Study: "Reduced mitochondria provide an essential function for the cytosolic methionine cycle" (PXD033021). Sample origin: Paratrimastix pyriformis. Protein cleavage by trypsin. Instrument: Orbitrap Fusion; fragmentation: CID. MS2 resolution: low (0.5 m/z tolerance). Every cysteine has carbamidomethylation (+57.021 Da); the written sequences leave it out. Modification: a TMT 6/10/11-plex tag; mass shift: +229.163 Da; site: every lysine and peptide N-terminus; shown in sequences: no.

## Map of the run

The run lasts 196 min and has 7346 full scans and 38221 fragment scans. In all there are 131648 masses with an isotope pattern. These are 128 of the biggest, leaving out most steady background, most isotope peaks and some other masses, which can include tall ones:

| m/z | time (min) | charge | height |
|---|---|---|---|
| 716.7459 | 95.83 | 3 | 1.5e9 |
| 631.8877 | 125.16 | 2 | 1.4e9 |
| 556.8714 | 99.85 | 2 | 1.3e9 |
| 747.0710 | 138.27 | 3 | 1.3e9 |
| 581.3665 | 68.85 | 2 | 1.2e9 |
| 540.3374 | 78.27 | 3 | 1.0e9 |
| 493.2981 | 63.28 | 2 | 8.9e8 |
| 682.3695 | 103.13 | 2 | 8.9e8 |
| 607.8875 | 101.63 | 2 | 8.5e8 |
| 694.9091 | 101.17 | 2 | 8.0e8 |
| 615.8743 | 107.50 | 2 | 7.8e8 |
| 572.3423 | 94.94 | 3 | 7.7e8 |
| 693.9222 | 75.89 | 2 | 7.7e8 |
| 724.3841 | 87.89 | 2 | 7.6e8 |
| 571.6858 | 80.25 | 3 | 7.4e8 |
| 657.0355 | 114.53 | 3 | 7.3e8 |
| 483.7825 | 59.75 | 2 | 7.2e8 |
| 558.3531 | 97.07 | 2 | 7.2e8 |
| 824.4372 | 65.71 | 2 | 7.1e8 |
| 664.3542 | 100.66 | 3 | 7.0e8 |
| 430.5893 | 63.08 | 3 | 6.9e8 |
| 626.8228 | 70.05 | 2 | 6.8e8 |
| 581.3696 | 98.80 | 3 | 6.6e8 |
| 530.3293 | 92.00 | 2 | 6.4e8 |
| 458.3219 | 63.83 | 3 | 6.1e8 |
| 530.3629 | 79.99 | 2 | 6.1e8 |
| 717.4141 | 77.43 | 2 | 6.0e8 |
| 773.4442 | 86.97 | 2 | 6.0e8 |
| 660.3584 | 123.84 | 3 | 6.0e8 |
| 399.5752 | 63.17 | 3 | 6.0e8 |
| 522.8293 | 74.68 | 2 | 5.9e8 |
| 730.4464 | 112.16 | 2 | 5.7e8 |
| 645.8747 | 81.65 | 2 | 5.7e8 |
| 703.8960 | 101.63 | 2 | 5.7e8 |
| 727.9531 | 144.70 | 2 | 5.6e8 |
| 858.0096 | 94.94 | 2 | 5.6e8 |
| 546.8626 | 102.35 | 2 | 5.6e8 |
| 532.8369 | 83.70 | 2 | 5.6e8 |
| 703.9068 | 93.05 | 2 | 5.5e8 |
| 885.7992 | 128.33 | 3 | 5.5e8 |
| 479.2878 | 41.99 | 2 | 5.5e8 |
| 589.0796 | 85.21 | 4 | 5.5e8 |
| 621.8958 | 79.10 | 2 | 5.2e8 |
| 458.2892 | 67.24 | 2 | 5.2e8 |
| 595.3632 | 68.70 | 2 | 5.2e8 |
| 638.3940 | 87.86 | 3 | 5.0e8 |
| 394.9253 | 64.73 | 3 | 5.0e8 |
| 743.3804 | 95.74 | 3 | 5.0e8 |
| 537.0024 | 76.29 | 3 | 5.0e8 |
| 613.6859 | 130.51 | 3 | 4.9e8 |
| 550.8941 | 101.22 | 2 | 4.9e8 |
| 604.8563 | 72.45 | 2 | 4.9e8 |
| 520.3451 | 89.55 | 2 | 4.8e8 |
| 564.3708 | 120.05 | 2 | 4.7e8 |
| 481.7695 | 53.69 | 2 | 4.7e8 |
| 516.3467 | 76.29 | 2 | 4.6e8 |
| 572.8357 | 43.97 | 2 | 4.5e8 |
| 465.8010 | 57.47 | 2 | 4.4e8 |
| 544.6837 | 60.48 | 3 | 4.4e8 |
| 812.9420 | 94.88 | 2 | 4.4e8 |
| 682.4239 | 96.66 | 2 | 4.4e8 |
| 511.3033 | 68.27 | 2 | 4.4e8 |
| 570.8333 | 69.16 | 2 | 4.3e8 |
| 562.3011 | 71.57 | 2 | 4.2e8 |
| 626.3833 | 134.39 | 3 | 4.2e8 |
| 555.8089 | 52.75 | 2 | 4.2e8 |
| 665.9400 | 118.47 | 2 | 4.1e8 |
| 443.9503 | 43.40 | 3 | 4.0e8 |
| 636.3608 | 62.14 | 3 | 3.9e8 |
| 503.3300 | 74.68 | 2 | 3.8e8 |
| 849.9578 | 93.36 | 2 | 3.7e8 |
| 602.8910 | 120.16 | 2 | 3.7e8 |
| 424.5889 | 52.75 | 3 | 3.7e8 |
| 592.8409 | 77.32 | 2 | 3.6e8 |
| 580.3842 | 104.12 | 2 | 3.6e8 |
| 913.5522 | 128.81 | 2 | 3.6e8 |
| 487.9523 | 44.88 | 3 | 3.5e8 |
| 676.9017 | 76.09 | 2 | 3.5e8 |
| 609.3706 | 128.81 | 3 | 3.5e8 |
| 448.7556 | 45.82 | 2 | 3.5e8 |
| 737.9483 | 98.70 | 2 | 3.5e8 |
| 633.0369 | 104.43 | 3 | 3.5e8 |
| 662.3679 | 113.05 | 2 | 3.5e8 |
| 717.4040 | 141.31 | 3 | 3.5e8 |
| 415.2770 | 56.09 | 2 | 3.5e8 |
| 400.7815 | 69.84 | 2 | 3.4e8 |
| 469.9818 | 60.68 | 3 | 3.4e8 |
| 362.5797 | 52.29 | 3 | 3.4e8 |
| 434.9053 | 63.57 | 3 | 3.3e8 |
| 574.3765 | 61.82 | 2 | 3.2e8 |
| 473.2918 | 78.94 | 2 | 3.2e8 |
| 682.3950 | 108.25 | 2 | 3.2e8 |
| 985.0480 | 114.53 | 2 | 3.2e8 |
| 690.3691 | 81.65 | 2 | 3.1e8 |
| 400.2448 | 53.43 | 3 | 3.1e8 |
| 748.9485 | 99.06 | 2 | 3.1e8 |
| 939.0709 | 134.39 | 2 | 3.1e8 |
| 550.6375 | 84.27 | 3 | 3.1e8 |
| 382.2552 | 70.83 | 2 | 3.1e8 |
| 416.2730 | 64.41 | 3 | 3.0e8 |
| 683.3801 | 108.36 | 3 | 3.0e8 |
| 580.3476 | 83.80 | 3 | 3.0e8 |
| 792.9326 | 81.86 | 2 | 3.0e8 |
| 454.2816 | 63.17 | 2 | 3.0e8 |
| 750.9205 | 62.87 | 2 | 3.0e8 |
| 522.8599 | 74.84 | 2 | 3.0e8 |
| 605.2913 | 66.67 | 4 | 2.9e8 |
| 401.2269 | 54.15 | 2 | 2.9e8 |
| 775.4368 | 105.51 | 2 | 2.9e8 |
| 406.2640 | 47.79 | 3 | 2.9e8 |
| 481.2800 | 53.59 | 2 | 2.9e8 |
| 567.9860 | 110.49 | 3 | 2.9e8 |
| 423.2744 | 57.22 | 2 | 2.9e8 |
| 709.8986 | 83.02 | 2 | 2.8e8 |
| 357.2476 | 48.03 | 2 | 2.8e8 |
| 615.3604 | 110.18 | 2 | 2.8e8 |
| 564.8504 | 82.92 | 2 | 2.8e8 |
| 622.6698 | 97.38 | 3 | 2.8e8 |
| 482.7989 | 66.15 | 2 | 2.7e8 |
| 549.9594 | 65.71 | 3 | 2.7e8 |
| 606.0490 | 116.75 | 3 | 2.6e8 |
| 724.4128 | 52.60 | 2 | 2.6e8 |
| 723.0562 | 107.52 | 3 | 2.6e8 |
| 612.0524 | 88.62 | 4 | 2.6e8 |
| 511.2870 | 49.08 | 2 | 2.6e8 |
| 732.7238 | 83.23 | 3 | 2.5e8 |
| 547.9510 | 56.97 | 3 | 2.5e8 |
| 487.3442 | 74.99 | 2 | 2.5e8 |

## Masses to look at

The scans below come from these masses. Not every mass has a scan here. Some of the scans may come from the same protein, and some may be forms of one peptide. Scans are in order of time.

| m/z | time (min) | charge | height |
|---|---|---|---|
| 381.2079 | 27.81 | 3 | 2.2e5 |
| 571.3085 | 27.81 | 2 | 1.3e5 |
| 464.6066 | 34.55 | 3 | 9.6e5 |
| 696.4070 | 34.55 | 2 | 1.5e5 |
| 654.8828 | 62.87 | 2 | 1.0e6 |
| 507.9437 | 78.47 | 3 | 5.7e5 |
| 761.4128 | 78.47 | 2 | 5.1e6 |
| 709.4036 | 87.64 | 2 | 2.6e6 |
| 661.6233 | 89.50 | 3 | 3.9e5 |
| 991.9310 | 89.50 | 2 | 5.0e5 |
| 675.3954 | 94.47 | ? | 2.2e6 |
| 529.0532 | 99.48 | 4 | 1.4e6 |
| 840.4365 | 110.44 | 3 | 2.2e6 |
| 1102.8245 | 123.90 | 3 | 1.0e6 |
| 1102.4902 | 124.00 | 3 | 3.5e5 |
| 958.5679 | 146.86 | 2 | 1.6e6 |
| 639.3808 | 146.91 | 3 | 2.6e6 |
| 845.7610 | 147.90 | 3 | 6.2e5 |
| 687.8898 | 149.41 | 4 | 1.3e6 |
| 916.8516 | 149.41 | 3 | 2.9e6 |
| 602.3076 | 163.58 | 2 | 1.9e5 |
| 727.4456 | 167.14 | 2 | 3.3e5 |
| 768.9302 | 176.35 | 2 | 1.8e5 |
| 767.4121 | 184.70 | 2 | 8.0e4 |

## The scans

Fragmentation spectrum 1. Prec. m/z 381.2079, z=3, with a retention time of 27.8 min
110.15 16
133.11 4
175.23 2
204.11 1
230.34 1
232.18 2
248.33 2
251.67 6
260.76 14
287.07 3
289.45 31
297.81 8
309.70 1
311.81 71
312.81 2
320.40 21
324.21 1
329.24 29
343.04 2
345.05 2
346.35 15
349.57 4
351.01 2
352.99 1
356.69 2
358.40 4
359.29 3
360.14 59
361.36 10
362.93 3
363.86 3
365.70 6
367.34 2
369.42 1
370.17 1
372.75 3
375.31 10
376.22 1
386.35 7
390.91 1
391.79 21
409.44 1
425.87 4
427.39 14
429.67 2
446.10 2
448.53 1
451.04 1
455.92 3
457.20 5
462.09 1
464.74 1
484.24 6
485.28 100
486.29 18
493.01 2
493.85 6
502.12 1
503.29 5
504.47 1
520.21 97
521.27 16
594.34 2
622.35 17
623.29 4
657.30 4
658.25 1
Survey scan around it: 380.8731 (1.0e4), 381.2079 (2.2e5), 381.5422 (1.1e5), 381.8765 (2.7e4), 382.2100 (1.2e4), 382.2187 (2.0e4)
Leading candidate: GVVHCAGGR
Confidence: 99%
Also possible: none close
Protein: Tyrosine specific protein phosphatases domain-containing protein (PAPYR_5186, A0ABQ8UMI3)
Peak annotations: 485.28 (b3), 520.21 (y5), 311.81 (b4++), 360.14 (y4), 329.24 (y6++), 391.79 (b5++), 486.29 (b3 M+1), 622.35 (b4), 521.27 (y5 M+1), 110.15 (Imm-H), 260.76 (y5++), 427.39 (b6++), 375.31 (precursor-H2O+++), 386.35 (b2), 484.24 (b8++), 657.30 (y6), 623.29 (b4 M+1), 287.07 (b1), 455.92 (b7++), 658.25 (y6 M+1)

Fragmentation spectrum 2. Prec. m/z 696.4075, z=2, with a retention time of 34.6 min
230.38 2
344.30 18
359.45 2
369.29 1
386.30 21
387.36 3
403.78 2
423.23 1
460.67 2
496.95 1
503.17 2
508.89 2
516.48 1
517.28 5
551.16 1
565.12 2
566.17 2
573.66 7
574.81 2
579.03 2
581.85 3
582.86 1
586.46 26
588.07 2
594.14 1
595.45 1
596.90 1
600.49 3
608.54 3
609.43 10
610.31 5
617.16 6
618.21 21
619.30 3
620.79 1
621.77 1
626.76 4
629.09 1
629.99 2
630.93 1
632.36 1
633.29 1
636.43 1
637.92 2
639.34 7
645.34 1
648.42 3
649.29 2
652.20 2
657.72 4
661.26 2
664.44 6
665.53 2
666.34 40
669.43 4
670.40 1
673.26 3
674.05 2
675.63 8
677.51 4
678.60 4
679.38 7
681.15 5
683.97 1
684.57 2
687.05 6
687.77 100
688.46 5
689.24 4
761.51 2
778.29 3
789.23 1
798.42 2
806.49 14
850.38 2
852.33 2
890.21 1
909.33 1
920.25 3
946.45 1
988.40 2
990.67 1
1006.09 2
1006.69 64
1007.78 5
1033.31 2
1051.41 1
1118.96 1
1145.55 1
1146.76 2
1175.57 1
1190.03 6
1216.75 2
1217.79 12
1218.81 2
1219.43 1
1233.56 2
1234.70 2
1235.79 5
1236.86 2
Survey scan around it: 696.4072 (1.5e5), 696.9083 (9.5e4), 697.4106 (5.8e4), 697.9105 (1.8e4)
Leading candidate: RPGHEGGLIAR
Confidence: 99%
Also possible: none close
Protein: Membrane-bound O-acyltransferase family MBOAT protein (PAPYR_2729, A0ABQ8UVV3)
Peak annotations: 687.77 (precursor-H2O++), 1006.69 (y10), 586.46 (y6), 386.30 (b1), 806.49 (b5), 1217.79 (b10), 609.43 (b10++), 1007.78 (y10 M+1), 677.51 (b4), 387.36 (b1 M+1), 1218.81 (b10 M+1)

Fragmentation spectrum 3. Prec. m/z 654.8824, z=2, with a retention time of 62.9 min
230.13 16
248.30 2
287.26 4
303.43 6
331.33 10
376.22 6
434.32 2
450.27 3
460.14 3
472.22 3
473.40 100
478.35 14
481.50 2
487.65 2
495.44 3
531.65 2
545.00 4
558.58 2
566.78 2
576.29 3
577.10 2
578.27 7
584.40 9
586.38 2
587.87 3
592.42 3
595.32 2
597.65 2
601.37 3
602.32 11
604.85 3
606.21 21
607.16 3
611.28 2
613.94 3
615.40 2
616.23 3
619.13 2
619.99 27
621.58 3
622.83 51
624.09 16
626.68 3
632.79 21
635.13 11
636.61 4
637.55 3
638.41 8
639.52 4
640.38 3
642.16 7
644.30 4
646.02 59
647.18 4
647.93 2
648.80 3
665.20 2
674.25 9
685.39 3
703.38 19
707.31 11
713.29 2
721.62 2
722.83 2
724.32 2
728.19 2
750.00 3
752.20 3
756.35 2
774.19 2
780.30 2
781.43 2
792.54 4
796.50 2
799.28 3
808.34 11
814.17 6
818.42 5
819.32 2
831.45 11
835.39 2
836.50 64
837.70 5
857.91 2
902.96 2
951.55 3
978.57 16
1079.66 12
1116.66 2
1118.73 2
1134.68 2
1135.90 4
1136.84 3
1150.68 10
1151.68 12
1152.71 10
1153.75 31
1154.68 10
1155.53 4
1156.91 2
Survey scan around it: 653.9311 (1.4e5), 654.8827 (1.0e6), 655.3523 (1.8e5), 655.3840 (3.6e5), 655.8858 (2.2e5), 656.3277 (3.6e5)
Leading candidate: TFQTEPK
Confidence: 99%
Also possible: none close
Protein: Dynein outer arm light chain (PAPYR_3749, A0ABQ8ULG1)
Peak annotations: 473.40 (y2), 836.50 (b5), 646.02 (precursor-H2O++), 606.21 (b3), 703.38 (y4), 978.57 (y6), 478.35 (b2), 831.45 (y5), 602.32 (y3), 707.31 (b4), 331.33 (b1), 584.40 (y3-H2O), 578.27 (a3), 376.22 (y1), 818.42 (b5-H2O), 685.39 (y4-H2O), 607.16 (b3 M+1), 450.27 (a2), 460.14 (b2-H2O)

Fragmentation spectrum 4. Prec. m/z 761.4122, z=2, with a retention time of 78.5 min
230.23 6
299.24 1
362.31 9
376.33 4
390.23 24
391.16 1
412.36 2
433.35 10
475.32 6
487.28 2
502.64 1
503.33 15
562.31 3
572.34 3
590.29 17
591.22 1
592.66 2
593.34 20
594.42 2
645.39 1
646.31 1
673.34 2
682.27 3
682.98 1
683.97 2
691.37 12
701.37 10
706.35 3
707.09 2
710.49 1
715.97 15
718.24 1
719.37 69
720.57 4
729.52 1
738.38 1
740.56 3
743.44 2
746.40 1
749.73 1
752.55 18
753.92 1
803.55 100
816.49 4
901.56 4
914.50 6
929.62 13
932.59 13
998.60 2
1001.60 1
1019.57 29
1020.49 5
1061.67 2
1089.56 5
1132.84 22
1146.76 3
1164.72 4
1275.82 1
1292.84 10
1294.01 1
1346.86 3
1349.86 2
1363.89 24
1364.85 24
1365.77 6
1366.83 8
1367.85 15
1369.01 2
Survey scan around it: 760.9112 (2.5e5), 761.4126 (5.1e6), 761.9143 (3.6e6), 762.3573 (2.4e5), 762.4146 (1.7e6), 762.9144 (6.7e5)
Leading candidate: CLSEPICGK
Confidence: 99%
Also possible: none close
Protein: GPI anchored protein (PAPYR_1979, A0ABQ8UQH4)
Peak annotations: 803.55 (y5), 719.37 (b4), 1019.57 (y7), 390.23 (b1), 1132.84 (y8), 593.34 (y3), 752.55 (precursor-H2O++), 590.29 (b3), 503.33 (b2), 932.59 (y6), 929.62 (b6), 691.37 (a4), 433.35 (y2), 701.37 (b4-H2O), 362.31 (a1), 475.32 (a2), 914.50 (y6-H2O), 1089.56 (b7), 1020.49 (y7 M+1), 816.49 (b5), 376.33 (y1), 901.56 (a6), 572.34 (b3-H2O), 1146.76 (b8), 562.31 (a3), 706.35 (y4), 594.42 (y3 M+1), 591.22 (b3 M+1), 391.16 (b1 M+1)

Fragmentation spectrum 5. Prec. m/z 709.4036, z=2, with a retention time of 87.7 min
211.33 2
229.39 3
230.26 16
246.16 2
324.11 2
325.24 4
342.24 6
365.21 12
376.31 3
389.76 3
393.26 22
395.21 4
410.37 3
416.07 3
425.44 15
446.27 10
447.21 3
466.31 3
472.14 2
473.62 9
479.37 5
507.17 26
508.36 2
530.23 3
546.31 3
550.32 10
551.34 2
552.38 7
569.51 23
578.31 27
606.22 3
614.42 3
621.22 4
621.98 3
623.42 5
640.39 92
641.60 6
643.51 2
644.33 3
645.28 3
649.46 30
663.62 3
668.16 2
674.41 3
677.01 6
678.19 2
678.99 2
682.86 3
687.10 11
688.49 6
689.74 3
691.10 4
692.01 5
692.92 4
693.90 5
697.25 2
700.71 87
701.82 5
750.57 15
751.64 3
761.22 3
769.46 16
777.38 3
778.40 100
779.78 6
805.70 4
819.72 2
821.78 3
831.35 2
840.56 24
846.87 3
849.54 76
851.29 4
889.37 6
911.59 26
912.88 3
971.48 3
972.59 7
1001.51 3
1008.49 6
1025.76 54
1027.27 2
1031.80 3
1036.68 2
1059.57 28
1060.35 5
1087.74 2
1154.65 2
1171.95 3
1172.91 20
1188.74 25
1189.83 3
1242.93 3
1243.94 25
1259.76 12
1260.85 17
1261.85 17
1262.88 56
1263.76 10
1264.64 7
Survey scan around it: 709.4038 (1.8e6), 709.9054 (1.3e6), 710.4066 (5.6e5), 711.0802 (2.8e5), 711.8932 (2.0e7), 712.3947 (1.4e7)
Leading candidate: YNAAEAPLLAR
Confidence: 99%
Also possible: none close
Protein: Dynein outer arm light chain (PAPYR_3749, A0ABQ8ULG1)
Peak annotations: 778.40 (b5), 640.39 (y6), 700.71 (precursor-H2O++), 849.54 (b6), 1025.76 (y10), 649.46 (b4), 1059.57 (b8), 578.31 (b3), 911.59 (y9), 507.17 (b2), 1243.94 (b10), 840.56 (y8), 569.51 (y5), 393.26 (b1), 1172.91 (b9), 769.46 (y7), 365.21 (a1), 550.32 (a3), 552.38 (y5-NH3), 342.24 (y3-NH3), 479.37 (a2), 623.42 (y6-NH3), 246.16 (y2), 1154.65 (b9-H2O), 508.36 (b2 M+1)

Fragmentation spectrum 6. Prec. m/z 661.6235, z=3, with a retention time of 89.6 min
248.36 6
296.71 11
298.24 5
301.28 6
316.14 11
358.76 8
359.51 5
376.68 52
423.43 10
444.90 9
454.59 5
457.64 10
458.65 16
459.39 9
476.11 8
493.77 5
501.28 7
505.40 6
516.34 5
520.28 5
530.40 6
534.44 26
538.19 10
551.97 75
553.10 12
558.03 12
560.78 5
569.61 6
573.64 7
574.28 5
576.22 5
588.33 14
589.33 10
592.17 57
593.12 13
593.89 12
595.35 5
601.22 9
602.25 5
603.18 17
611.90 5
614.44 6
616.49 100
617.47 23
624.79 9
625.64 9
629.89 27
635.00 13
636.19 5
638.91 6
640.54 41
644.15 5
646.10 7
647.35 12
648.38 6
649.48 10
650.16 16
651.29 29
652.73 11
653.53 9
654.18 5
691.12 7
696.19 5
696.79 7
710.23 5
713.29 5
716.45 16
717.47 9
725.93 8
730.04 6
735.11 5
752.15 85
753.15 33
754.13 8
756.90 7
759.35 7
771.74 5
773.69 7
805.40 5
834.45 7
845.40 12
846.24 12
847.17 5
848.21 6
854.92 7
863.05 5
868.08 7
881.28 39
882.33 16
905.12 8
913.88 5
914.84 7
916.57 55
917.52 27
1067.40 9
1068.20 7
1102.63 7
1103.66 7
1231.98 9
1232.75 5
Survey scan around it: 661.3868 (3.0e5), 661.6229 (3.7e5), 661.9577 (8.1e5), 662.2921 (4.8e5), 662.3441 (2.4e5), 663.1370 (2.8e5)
Leading candidate: CQVVEAWECPCCR
Confidence: 99%
Also possible: none close
Protein: Peptide-N-asparagine amidase (PAPYR_2577, A0ABQ8UPM8)
Peak annotations: 616.49 (b8++), 752.15 (y5), 551.97 (b7++), 592.17 (y4), 916.57 (b6), 376.68 (y5++), 881.28 (y6), 753.15 (y5 M+1), 917.52 (b6 M+1), 534.44 (y7++), 716.45 (b4), 882.33 (y6 M+1), 458.65 (b6++), 593.12 (y4 M+1), 845.40 (b5), 296.71 (y4++), 717.47 (b4 M+1), 1067.40 (y7), 905.12 (b12++), 1102.63 (b7)

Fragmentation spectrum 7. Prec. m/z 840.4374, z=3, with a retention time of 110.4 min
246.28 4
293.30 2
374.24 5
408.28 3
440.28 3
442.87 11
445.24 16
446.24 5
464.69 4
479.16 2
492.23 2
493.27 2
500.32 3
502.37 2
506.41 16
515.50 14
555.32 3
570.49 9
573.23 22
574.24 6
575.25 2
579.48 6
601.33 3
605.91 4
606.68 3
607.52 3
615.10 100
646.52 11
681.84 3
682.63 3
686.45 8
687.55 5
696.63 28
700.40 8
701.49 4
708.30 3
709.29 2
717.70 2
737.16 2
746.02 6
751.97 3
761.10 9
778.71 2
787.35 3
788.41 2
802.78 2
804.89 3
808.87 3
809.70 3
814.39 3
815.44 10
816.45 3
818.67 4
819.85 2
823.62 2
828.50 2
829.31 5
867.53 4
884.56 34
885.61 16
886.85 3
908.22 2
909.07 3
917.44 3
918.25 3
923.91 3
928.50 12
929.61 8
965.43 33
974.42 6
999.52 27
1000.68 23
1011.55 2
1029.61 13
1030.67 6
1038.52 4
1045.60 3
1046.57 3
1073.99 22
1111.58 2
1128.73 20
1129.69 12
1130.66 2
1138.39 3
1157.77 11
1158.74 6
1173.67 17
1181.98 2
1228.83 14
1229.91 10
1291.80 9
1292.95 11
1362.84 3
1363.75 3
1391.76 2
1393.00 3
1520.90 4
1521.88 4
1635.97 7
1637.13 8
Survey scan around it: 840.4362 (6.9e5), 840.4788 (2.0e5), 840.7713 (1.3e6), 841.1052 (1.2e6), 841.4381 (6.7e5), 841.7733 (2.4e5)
Leading candidate: VNGTVDLTQAYEDPTLQAQAR
Confidence: 99%
Also possible: none close
Protein: Peptide-N-asparagine amidase (PAPYR_2577, A0ABQ8UPM8)
Peak annotations: 615.10 (b10++), 884.56 (y8), 965.43 (b16-H2O++), 696.63 (b11++), 999.52 (y9), 573.23 (y5), 1073.99 (b18++), 1128.73 (y10 or b19-H2O++), 885.61 (y8 M+1), 445.24 (y4), 1228.83 (b10), 515.50 (b8++), 1029.61 (b8), 928.50 (b7), 1157.77 (b9), 442.87 (y8++), 646.52 (y11++), 815.44 (b6), 1229.91 (b10 M+1), 1291.80 (y11), 761.10 (b12++), 929.61 (b7 M+1), 686.45 (y6), 1637.13 (b13 M+1), 700.40 (b5), 1635.97 (b13), 1158.74 (b9 M+1), 746.02 (y13++), 574.24 (y5 M+1), 1030.67 (b8 M+1), 446.24 (y4 M+1), 374.24 (y3), 701.49 (b5 M+1), 818.67 (b13++), 1521.88 (b12 M+1), 1520.90 (b12), 246.28 (y2), 816.45 (b6 M+1), 1362.84 (y12), 500.32 (b3), 681.84 (y12++), 917.44 (b15++), 601.33 (b4), 555.32 (y5-H2O), 1363.75 (y12 M+1), 1391.76 (b11)

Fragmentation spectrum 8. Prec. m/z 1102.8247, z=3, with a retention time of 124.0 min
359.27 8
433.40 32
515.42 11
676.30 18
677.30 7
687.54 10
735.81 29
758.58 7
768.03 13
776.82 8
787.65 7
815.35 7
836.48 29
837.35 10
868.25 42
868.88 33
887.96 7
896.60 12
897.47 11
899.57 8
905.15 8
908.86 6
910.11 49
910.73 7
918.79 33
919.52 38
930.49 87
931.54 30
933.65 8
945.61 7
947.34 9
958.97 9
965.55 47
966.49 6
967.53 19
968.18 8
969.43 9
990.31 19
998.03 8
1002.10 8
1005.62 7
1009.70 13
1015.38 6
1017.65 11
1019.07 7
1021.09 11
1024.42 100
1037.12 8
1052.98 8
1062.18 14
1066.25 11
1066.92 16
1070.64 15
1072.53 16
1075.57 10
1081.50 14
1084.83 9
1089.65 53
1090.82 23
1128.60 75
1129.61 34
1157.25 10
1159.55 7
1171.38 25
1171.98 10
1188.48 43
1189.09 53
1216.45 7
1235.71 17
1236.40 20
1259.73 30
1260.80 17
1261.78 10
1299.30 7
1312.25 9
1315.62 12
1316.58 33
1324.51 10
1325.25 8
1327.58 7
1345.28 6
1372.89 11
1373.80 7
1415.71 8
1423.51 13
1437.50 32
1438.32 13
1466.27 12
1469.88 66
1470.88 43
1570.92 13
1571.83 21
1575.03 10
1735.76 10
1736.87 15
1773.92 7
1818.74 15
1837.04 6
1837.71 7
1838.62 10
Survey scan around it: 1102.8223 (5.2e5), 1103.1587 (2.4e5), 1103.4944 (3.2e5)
Leading candidate: WVHYDPCEGCSDTPLMYECGWGK at M+1
Confidence: 99%
Also possible: none close
Protein: Peptide-N-asparagine amidase (PAPYR_2577, A0ABQ8UPM8)
Peak annotations: 1024.42 (b15++), 930.49 (b5), 1128.60 (y7), 1469.88 (y10), 1089.65 (b16++), 910.11 (b13-H2O++), 965.55 (y6), 1188.48 (y18++), 1470.88 (y10 M+1), 868.25 (b12++), 1129.61 (y7 M+1), 918.79 (b13++), 1316.58 (b8), 433.40 (y2), 1437.50 (b21++), 931.54 (b5 M+1), 1259.73 (y8), 836.48 (y5), 1171.38 (b17++), 1235.71 (b18++), 1260.80 (y8 M+1), 1570.92 (y11), 1315.62 (b19++), 515.42 (b2), 687.54 (b9++), 837.35 (y5 M+1), 1735.76 (b12), 359.27 (y1-NH3), 1327.58 (y20++), 1159.55 (a7), 966.49 (y6 M+1)

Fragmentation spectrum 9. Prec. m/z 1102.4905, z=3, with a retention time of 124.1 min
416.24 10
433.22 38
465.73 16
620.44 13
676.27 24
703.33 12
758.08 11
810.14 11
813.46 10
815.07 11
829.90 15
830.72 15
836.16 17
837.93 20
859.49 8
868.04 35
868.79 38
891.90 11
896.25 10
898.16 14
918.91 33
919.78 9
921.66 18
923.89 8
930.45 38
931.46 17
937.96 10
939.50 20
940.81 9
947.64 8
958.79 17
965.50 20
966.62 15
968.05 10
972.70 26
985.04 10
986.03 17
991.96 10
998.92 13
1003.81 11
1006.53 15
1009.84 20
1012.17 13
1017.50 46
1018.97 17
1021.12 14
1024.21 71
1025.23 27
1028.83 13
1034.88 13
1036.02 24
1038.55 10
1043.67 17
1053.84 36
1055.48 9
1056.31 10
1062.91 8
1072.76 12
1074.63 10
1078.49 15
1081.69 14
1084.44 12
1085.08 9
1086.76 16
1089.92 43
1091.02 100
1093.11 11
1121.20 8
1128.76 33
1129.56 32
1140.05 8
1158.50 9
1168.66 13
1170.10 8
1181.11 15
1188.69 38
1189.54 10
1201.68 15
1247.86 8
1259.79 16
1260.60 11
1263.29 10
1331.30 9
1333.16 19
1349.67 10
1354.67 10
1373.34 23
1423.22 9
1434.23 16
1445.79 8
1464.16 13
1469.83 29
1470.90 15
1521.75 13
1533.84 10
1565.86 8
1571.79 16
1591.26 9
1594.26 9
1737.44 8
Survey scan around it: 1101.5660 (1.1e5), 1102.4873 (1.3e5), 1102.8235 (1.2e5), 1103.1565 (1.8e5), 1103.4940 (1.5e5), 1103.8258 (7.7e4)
Leading candidate: WVHYDPCEGCSDTPLMYECGWGK
Confidence: 99%
Also possible: none close
Protein: Peptide-N-asparagine amidase (PAPYR_2577, A0ABQ8UPM8)
Peak annotations: 1024.21 (b15++), 1089.92 (b16++), 868.79 (b12++), 930.45 (b5), 1188.69 (y18++), 433.22 (y2), 918.91 (b13++), 1128.76 (y7), 1469.83 (y10), 676.27 (y4), 965.50 (y6), 931.46 (b5 M+1), 465.73 (b5++), 1470.90 (y10 M+1), 966.62 (y6 M+1), 1354.67 (y9-H2O), 416.24 (b1), 1445.79 (y22++), 859.49 (b12-H2O++), 1140.05 (y17++), 947.64 (y6-H2O)

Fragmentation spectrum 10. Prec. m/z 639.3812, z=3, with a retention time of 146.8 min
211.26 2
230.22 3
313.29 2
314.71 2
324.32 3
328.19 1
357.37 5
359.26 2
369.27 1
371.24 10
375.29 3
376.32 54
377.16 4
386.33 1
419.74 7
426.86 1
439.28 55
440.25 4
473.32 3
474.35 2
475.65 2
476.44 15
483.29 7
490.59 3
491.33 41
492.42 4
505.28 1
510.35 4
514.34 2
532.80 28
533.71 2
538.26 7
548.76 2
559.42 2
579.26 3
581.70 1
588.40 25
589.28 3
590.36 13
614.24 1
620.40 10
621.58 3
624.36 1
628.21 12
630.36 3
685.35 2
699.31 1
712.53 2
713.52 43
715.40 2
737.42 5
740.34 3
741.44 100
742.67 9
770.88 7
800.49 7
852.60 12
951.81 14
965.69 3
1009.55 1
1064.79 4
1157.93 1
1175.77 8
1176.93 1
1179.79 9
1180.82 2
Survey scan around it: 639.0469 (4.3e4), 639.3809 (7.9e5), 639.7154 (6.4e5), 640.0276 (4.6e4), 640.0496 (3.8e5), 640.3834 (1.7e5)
Leading candidate: GVQNIPIIDVFDK
Confidence: 99%
Also possible: none close
Protein: Nitric oxide reductase (PAPYR_1392, A0ABQ8USU3)
Peak annotations: 741.44 (b5), 376.32 (y1), 713.52 (b11++), 491.33 (y2), 532.80 (b8++), 588.40 (y8++), 476.44 (b7++), 951.81 (b7), 590.36 (b9++), 852.60 (y5), 628.21 (b4), 620.40 (y3-H2O), 371.24 (b5++), 1179.79 (b9), 1175.77 (y8), 770.88 (b12++), 483.29 (y6++), 419.74 (b6++), 737.42 (y4), 492.42 (y2 M+1), 1064.79 (b8), 377.16 (y1 M+1), 621.58 (y3-H2O M+1), 473.32 (y2-H2O), 965.69 (y6), 1180.82 (b9 M+1), 1176.93 (y8 M+1)

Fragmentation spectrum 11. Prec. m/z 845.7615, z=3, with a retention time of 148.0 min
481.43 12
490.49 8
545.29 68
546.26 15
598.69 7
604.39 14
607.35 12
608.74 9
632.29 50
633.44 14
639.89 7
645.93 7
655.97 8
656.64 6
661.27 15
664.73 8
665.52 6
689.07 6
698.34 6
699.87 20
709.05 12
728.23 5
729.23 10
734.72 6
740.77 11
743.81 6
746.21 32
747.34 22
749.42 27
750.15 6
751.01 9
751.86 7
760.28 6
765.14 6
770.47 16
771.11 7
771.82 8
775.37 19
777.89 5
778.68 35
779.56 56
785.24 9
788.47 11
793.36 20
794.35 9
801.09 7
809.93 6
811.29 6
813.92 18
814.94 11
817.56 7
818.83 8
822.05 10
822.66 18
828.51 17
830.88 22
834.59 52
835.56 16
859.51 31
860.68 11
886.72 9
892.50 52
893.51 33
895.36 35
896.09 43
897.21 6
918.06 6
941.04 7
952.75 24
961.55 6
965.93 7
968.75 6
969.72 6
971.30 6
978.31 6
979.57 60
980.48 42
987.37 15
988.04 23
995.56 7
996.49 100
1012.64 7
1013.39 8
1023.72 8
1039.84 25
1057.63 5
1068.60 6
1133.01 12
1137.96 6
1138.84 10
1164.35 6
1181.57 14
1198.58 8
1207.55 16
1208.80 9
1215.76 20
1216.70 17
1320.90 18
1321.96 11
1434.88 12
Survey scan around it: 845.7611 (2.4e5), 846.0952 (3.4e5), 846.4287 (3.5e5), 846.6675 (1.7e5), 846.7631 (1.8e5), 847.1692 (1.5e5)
Leading candidate: VDYWVSPMINNQLNSPWSR
Confidence: 99%
Also possible: none close
Protein: DnaJ subfamily B member 14 (PAPYR_2472, A0ABQ8UPD2)
Peak annotations: 996.49 (b15++), 545.29 (y4), 979.57 (b6), 892.50 (b5), 632.29 (y5), 980.48 (b6 M+1), 895.36 (b13++), 778.68 (y13++), 893.51 (b5 M+1), 746.21 (y6), 859.51 (y7), 952.75 (b14++), 1215.76 (y10), 793.36 (b4), 775.37 (b4-H2O or b11++), 1320.90 (b9), 822.66 (y14++), 1216.70 (y10 M+1), 1207.55 (b8), 661.27 (b9++), 546.26 (y4 M+1), 987.37 (y8), 1181.57 (b18++), 633.44 (y5 M+1), 709.05 (b10-H2O++), 1434.88 (b10), 607.35 (b3), 1321.96 (b9 M+1), 860.68 (y7 M+1), 794.35 (b4 M+1), 608.74 (y10++), 961.55 (b6-H2O)

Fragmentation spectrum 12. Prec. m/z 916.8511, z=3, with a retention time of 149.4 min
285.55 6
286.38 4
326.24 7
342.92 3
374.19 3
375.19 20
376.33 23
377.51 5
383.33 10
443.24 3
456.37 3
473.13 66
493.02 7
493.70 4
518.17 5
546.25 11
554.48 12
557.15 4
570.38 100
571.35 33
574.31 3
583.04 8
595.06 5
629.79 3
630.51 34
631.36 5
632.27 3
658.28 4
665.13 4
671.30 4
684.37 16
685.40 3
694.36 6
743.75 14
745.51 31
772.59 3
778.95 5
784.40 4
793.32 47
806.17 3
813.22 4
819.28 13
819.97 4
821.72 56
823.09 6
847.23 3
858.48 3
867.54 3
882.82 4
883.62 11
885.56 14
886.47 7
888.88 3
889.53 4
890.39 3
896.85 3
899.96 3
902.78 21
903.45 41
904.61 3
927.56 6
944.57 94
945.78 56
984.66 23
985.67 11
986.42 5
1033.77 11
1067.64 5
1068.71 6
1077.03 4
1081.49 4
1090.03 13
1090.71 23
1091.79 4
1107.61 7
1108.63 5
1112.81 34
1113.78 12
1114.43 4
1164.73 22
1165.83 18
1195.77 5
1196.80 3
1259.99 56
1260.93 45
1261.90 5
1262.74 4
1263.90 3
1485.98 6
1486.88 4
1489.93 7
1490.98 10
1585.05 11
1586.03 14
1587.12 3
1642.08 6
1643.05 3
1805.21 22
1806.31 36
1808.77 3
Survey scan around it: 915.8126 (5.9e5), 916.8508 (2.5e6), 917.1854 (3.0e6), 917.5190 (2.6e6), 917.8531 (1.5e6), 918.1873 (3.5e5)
Leading candidate: LISQTLVQFPEVGYPYNPPK
Confidence: 99%
Also possible: none close
Protein: Dynein outer arm light chain (PAPYR_3749, A0ABQ8ULG1)
Peak annotations: 570.38 (y3), 944.57 (y6), 473.13 (y2 or y6++), 1259.99 (b9), 821.72 (b13++), 793.32 (b12++), 1260.93 (b9 M+1), 903.45 (b14++), 1112.81 (b8), 630.51 (b9++), 571.35 (y3 M+1), 745.51 (y11++), 376.33 (y1), 984.66 (b7), 1805.21 (b14), 1164.73 (y8), 1165.83 (y8 M+1), 684.37 (y4), 743.75 (b11++), 885.56 (b6), 1586.03 (b12 M+1), 819.28 (y12++), 1090.03 (b17++), 1113.78 (b8 M+1), 554.48 (y7++), 1585.05 (b12), 985.67 (b7 M+1), 583.04 (y8++), 886.47 (b6 M+1), 1489.93 (y11), 1107.61 (y7), 1485.98 (b11), 927.56 (y6-NH3), 1642.08 (b13), 1108.63 (y7 M+1), 377.51 (y1 M+1), 1486.88 (b11 M+1), 685.40 (y4 M+1), 867.54 (b6-H2O), 772.59 (b5), 1643.05 (b13 M+1)

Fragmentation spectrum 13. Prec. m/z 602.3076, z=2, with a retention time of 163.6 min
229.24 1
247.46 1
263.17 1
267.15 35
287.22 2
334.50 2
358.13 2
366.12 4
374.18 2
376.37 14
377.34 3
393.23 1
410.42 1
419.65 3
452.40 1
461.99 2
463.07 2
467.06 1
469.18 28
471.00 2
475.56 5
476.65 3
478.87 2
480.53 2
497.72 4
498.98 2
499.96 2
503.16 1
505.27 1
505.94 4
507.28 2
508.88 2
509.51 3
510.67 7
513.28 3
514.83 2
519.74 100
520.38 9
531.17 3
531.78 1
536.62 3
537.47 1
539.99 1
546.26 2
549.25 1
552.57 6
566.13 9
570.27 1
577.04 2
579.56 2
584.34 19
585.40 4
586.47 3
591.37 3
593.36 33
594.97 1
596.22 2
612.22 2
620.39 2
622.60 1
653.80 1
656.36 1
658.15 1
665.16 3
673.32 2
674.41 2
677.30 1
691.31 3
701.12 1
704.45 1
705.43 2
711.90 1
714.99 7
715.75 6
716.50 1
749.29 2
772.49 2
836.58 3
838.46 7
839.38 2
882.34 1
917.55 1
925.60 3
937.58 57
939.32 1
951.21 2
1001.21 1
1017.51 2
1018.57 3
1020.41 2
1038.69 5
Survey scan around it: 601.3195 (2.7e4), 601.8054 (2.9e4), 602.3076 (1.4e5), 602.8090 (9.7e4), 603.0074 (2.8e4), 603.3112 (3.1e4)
Leading candidate: GPFCFVTF
Confidence: 99%
Also possible: none close
Protein: Nitric oxide reductase (PAPYR_1392, A0ABQ8USU3)
Peak annotations: 937.58 (b6), 267.15 (y2), 593.36 (precursor-H2O++), 838.46 (b5), 1038.69 (b7), 691.31 (b4), 531.17 (b3), 839.38 (b5 M+1)

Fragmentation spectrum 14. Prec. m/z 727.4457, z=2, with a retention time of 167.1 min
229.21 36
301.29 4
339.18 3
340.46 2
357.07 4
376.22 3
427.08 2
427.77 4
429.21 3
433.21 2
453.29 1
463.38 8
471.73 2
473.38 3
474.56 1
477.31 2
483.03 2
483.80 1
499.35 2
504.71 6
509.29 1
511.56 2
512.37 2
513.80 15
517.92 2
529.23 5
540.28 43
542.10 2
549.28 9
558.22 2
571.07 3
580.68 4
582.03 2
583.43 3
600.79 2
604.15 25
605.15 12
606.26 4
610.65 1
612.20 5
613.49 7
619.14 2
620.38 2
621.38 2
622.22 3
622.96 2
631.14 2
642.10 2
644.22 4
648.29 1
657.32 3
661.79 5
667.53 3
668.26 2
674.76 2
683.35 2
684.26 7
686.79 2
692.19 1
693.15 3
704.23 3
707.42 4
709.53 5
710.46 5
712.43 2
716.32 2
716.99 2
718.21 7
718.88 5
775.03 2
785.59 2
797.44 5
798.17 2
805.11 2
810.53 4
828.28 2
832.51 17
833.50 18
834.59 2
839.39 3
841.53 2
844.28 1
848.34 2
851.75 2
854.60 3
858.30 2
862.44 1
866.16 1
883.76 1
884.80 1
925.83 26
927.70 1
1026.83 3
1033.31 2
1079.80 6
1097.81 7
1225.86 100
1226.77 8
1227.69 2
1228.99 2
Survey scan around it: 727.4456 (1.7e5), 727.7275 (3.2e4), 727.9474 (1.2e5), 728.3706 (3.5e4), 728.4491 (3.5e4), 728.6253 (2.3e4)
Leading candidate: LEVLLGATAQPL
Confidence: 99%
Also possible: none close
Protein: Phosphorylated CTD-interacting factor 1 (PAPYR_10961, A0ABQ8U7Q3)
Peak annotations: 1225.86 (b10), 229.21 (y2), 925.83 (b7), 1226.77 (b10 M+1), 1097.81 (b9), 1079.80 (b9-H2O), 797.44 (b5), 529.23 (y5), 657.32 (y7), 339.18 (y3-H2O), 1026.83 (b8), 854.60 (b6), 583.43 (y6-NH3), 512.37 (y5-NH3)

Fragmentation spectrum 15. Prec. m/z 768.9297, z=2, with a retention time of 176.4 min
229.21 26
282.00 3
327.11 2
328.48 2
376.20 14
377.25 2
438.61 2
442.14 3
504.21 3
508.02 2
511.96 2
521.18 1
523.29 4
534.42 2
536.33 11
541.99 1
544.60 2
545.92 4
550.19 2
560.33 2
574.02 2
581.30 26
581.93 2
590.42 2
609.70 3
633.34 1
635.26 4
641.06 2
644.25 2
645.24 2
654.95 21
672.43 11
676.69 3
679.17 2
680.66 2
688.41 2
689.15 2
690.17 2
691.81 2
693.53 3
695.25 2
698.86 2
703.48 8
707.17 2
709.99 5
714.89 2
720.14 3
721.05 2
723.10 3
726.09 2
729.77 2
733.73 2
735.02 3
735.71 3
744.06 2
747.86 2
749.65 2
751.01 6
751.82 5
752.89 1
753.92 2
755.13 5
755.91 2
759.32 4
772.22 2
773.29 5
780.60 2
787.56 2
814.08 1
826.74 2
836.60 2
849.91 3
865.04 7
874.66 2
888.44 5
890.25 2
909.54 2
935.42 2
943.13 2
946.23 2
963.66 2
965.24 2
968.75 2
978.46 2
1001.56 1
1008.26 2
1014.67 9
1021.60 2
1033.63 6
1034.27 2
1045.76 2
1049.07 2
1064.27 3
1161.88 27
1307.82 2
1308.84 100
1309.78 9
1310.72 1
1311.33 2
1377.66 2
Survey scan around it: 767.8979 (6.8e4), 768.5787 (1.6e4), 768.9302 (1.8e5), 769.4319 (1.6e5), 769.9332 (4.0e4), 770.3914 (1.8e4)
Leading candidate: TDLLTPYGAFPL
Confidence: 99%
Also possible: none close
Protein: GPI anchored protein (PAPYR_1979, A0ABQ8UQH4)
Peak annotations: 1308.84 (b10), 1161.88 (b9), 229.21 (y2), 376.20 (y3), 672.43 (b4), 1309.78 (b10 M+1), 1033.63 (b7), 773.29 (b5), 504.21 (y5), 377.25 (y3 M+1)

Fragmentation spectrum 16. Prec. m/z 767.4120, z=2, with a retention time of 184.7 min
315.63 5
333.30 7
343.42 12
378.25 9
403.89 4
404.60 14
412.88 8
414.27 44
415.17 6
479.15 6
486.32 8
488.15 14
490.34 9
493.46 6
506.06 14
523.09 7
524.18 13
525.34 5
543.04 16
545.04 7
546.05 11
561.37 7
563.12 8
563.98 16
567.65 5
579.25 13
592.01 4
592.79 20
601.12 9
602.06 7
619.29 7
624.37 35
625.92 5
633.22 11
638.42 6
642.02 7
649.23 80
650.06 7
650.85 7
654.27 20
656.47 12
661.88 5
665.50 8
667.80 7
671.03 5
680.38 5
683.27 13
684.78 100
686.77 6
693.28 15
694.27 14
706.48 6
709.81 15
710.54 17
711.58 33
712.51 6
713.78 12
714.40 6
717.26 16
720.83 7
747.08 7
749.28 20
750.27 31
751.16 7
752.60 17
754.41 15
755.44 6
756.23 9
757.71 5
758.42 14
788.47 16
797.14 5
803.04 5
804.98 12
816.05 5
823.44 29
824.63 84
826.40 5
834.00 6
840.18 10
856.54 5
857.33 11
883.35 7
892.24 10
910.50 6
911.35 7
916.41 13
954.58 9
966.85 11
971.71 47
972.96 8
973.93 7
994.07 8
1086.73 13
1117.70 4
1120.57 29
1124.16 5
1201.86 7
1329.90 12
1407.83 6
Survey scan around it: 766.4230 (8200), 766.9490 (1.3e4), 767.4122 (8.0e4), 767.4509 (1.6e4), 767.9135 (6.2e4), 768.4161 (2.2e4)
Leading candidate: LAPLSLFDDQW
Confidence: 99%
Also possible: none close
Protein: Uncharacterized protein (PAPYR_2676, A0ABQ8UPU8)
Peak annotations: 824.63 (b6), 971.71 (b7), 414.27 (b2), 624.37 (b4), 711.58 (b5), 1120.57 (y9), 823.44 (y6), 710.54 (y5), 758.42 (precursor-H2O++), 1086.73 (b8), 343.42 (b1), 1329.90 (b10), 563.12 (y4), 1201.86 (b9), 333.30 (y2), 910.50 (y7), 712.51 (b5 M+1), 493.46 (b3-H2O), 415.17 (b2 M+1)

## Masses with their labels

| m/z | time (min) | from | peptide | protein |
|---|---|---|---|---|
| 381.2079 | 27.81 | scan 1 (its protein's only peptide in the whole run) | GVVHCAGGR | Tyrosine specific protein phosphatases domain-containing protein (A0ABQ8UMI3) (rests on one peptide) |
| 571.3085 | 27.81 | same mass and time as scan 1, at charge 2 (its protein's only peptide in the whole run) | GVVHCAGGR | Tyrosine specific protein phosphatases domain-containing protein (A0ABQ8UMI3) (rests on one peptide) |
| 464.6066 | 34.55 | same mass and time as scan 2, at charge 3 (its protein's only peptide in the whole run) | RPGHEGGLIAR | Membrane-bound O-acyltransferase family MBOAT protein (A0ABQ8UVV3) (rests on one peptide) |
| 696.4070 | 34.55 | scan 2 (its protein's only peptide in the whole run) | RPGHEGGLIAR | Membrane-bound O-acyltransferase family MBOAT protein (A0ABQ8UVV3) (rests on one peptide) |
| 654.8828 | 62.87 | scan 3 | TFQTEPK | Dynein outer arm light chain (A0ABQ8ULG1) |
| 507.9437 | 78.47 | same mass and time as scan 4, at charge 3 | CLSEPICGK | GPI anchored protein (A0ABQ8UQH4) |
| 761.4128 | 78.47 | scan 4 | CLSEPICGK | GPI anchored protein (A0ABQ8UQH4) |
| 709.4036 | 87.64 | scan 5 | YNAAEAPLLAR | Dynein outer arm light chain (A0ABQ8ULG1) |
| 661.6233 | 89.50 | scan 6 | CQVVEAWECPCCR | Peptide-N-asparagine amidase (A0ABQ8UPM8) |
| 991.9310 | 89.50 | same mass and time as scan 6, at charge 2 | CQVVEAWECPCCR | Peptide-N-asparagine amidase (A0ABQ8UPM8) |
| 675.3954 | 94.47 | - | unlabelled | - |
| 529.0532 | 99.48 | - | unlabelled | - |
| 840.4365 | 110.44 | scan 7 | VNGTVDLTQAYEDPTLQAQAR | Peptide-N-asparagine amidase (A0ABQ8UPM8) |
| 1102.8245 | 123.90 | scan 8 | WVHYDPCEGCSDTPLMYECGWGK at M+1 | Peptide-N-asparagine amidase (A0ABQ8UPM8) |
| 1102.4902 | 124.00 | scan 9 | WVHYDPCEGCSDTPLMYECGWGK | Peptide-N-asparagine amidase (A0ABQ8UPM8) |
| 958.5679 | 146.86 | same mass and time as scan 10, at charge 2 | GVQNIPIIDVFDK | Nitric oxide reductase (A0ABQ8USU3) |
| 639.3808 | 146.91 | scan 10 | GVQNIPIIDVFDK | Nitric oxide reductase (A0ABQ8USU3) |
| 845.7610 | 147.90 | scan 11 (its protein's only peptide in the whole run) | VDYWVSPMINNQLNSPWSR | DnaJ subfamily B member 14 (A0ABQ8UPD2) (rests on one peptide) |
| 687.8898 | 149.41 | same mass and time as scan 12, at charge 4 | LISQTLVQFPEVGYPYNPPK | Dynein outer arm light chain (A0ABQ8ULG1) |
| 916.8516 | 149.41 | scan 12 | LISQTLVQFPEVGYPYNPPK | Dynein outer arm light chain (A0ABQ8ULG1) |
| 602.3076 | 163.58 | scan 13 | GPFCFVTF | Nitric oxide reductase (A0ABQ8USU3) |
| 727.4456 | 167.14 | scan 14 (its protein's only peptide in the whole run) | LEVLLGATAQPL | Phosphorylated CTD-interacting factor 1 (A0ABQ8U7Q3) (rests on one peptide) |
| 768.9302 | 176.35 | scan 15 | TDLLTPYGAFPL | GPI anchored protein (A0ABQ8UQH4) |
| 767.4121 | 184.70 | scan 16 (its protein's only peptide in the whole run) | LAPLSLFDDQW | Uncharacterized protein (A0ABQ8UPU8) (rests on one peptide) |

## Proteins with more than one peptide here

- Scans 3, 5 and 12: 3 peptides of Dynein outer arm light chain (PAPYR_3749, A0ABQ8ULG1). These scans cover residues 15-21, 48-58 and 63-82 of its 168 residues.
- Scans 4 and 15: 2 peptides of GPI anchored protein (PAPYR_1979, A0ABQ8UQH4). These scans cover residues 219-227 and 415-426 of its 2619 residues.
- Scans 6, 7, 8 and 9: 3 peptides of Peptide-N-asparagine amidase (PAPYR_2577, A0ABQ8UPM8). These scans cover residues 170-190, 308-320 and 382-404 of its 507 residues.
- Scans 10 and 13: 2 peptides of Nitric oxide reductase (PAPYR_1392, A0ABQ8USU3). These scans cover residues 58-70 and 84-91 of its 833 residues.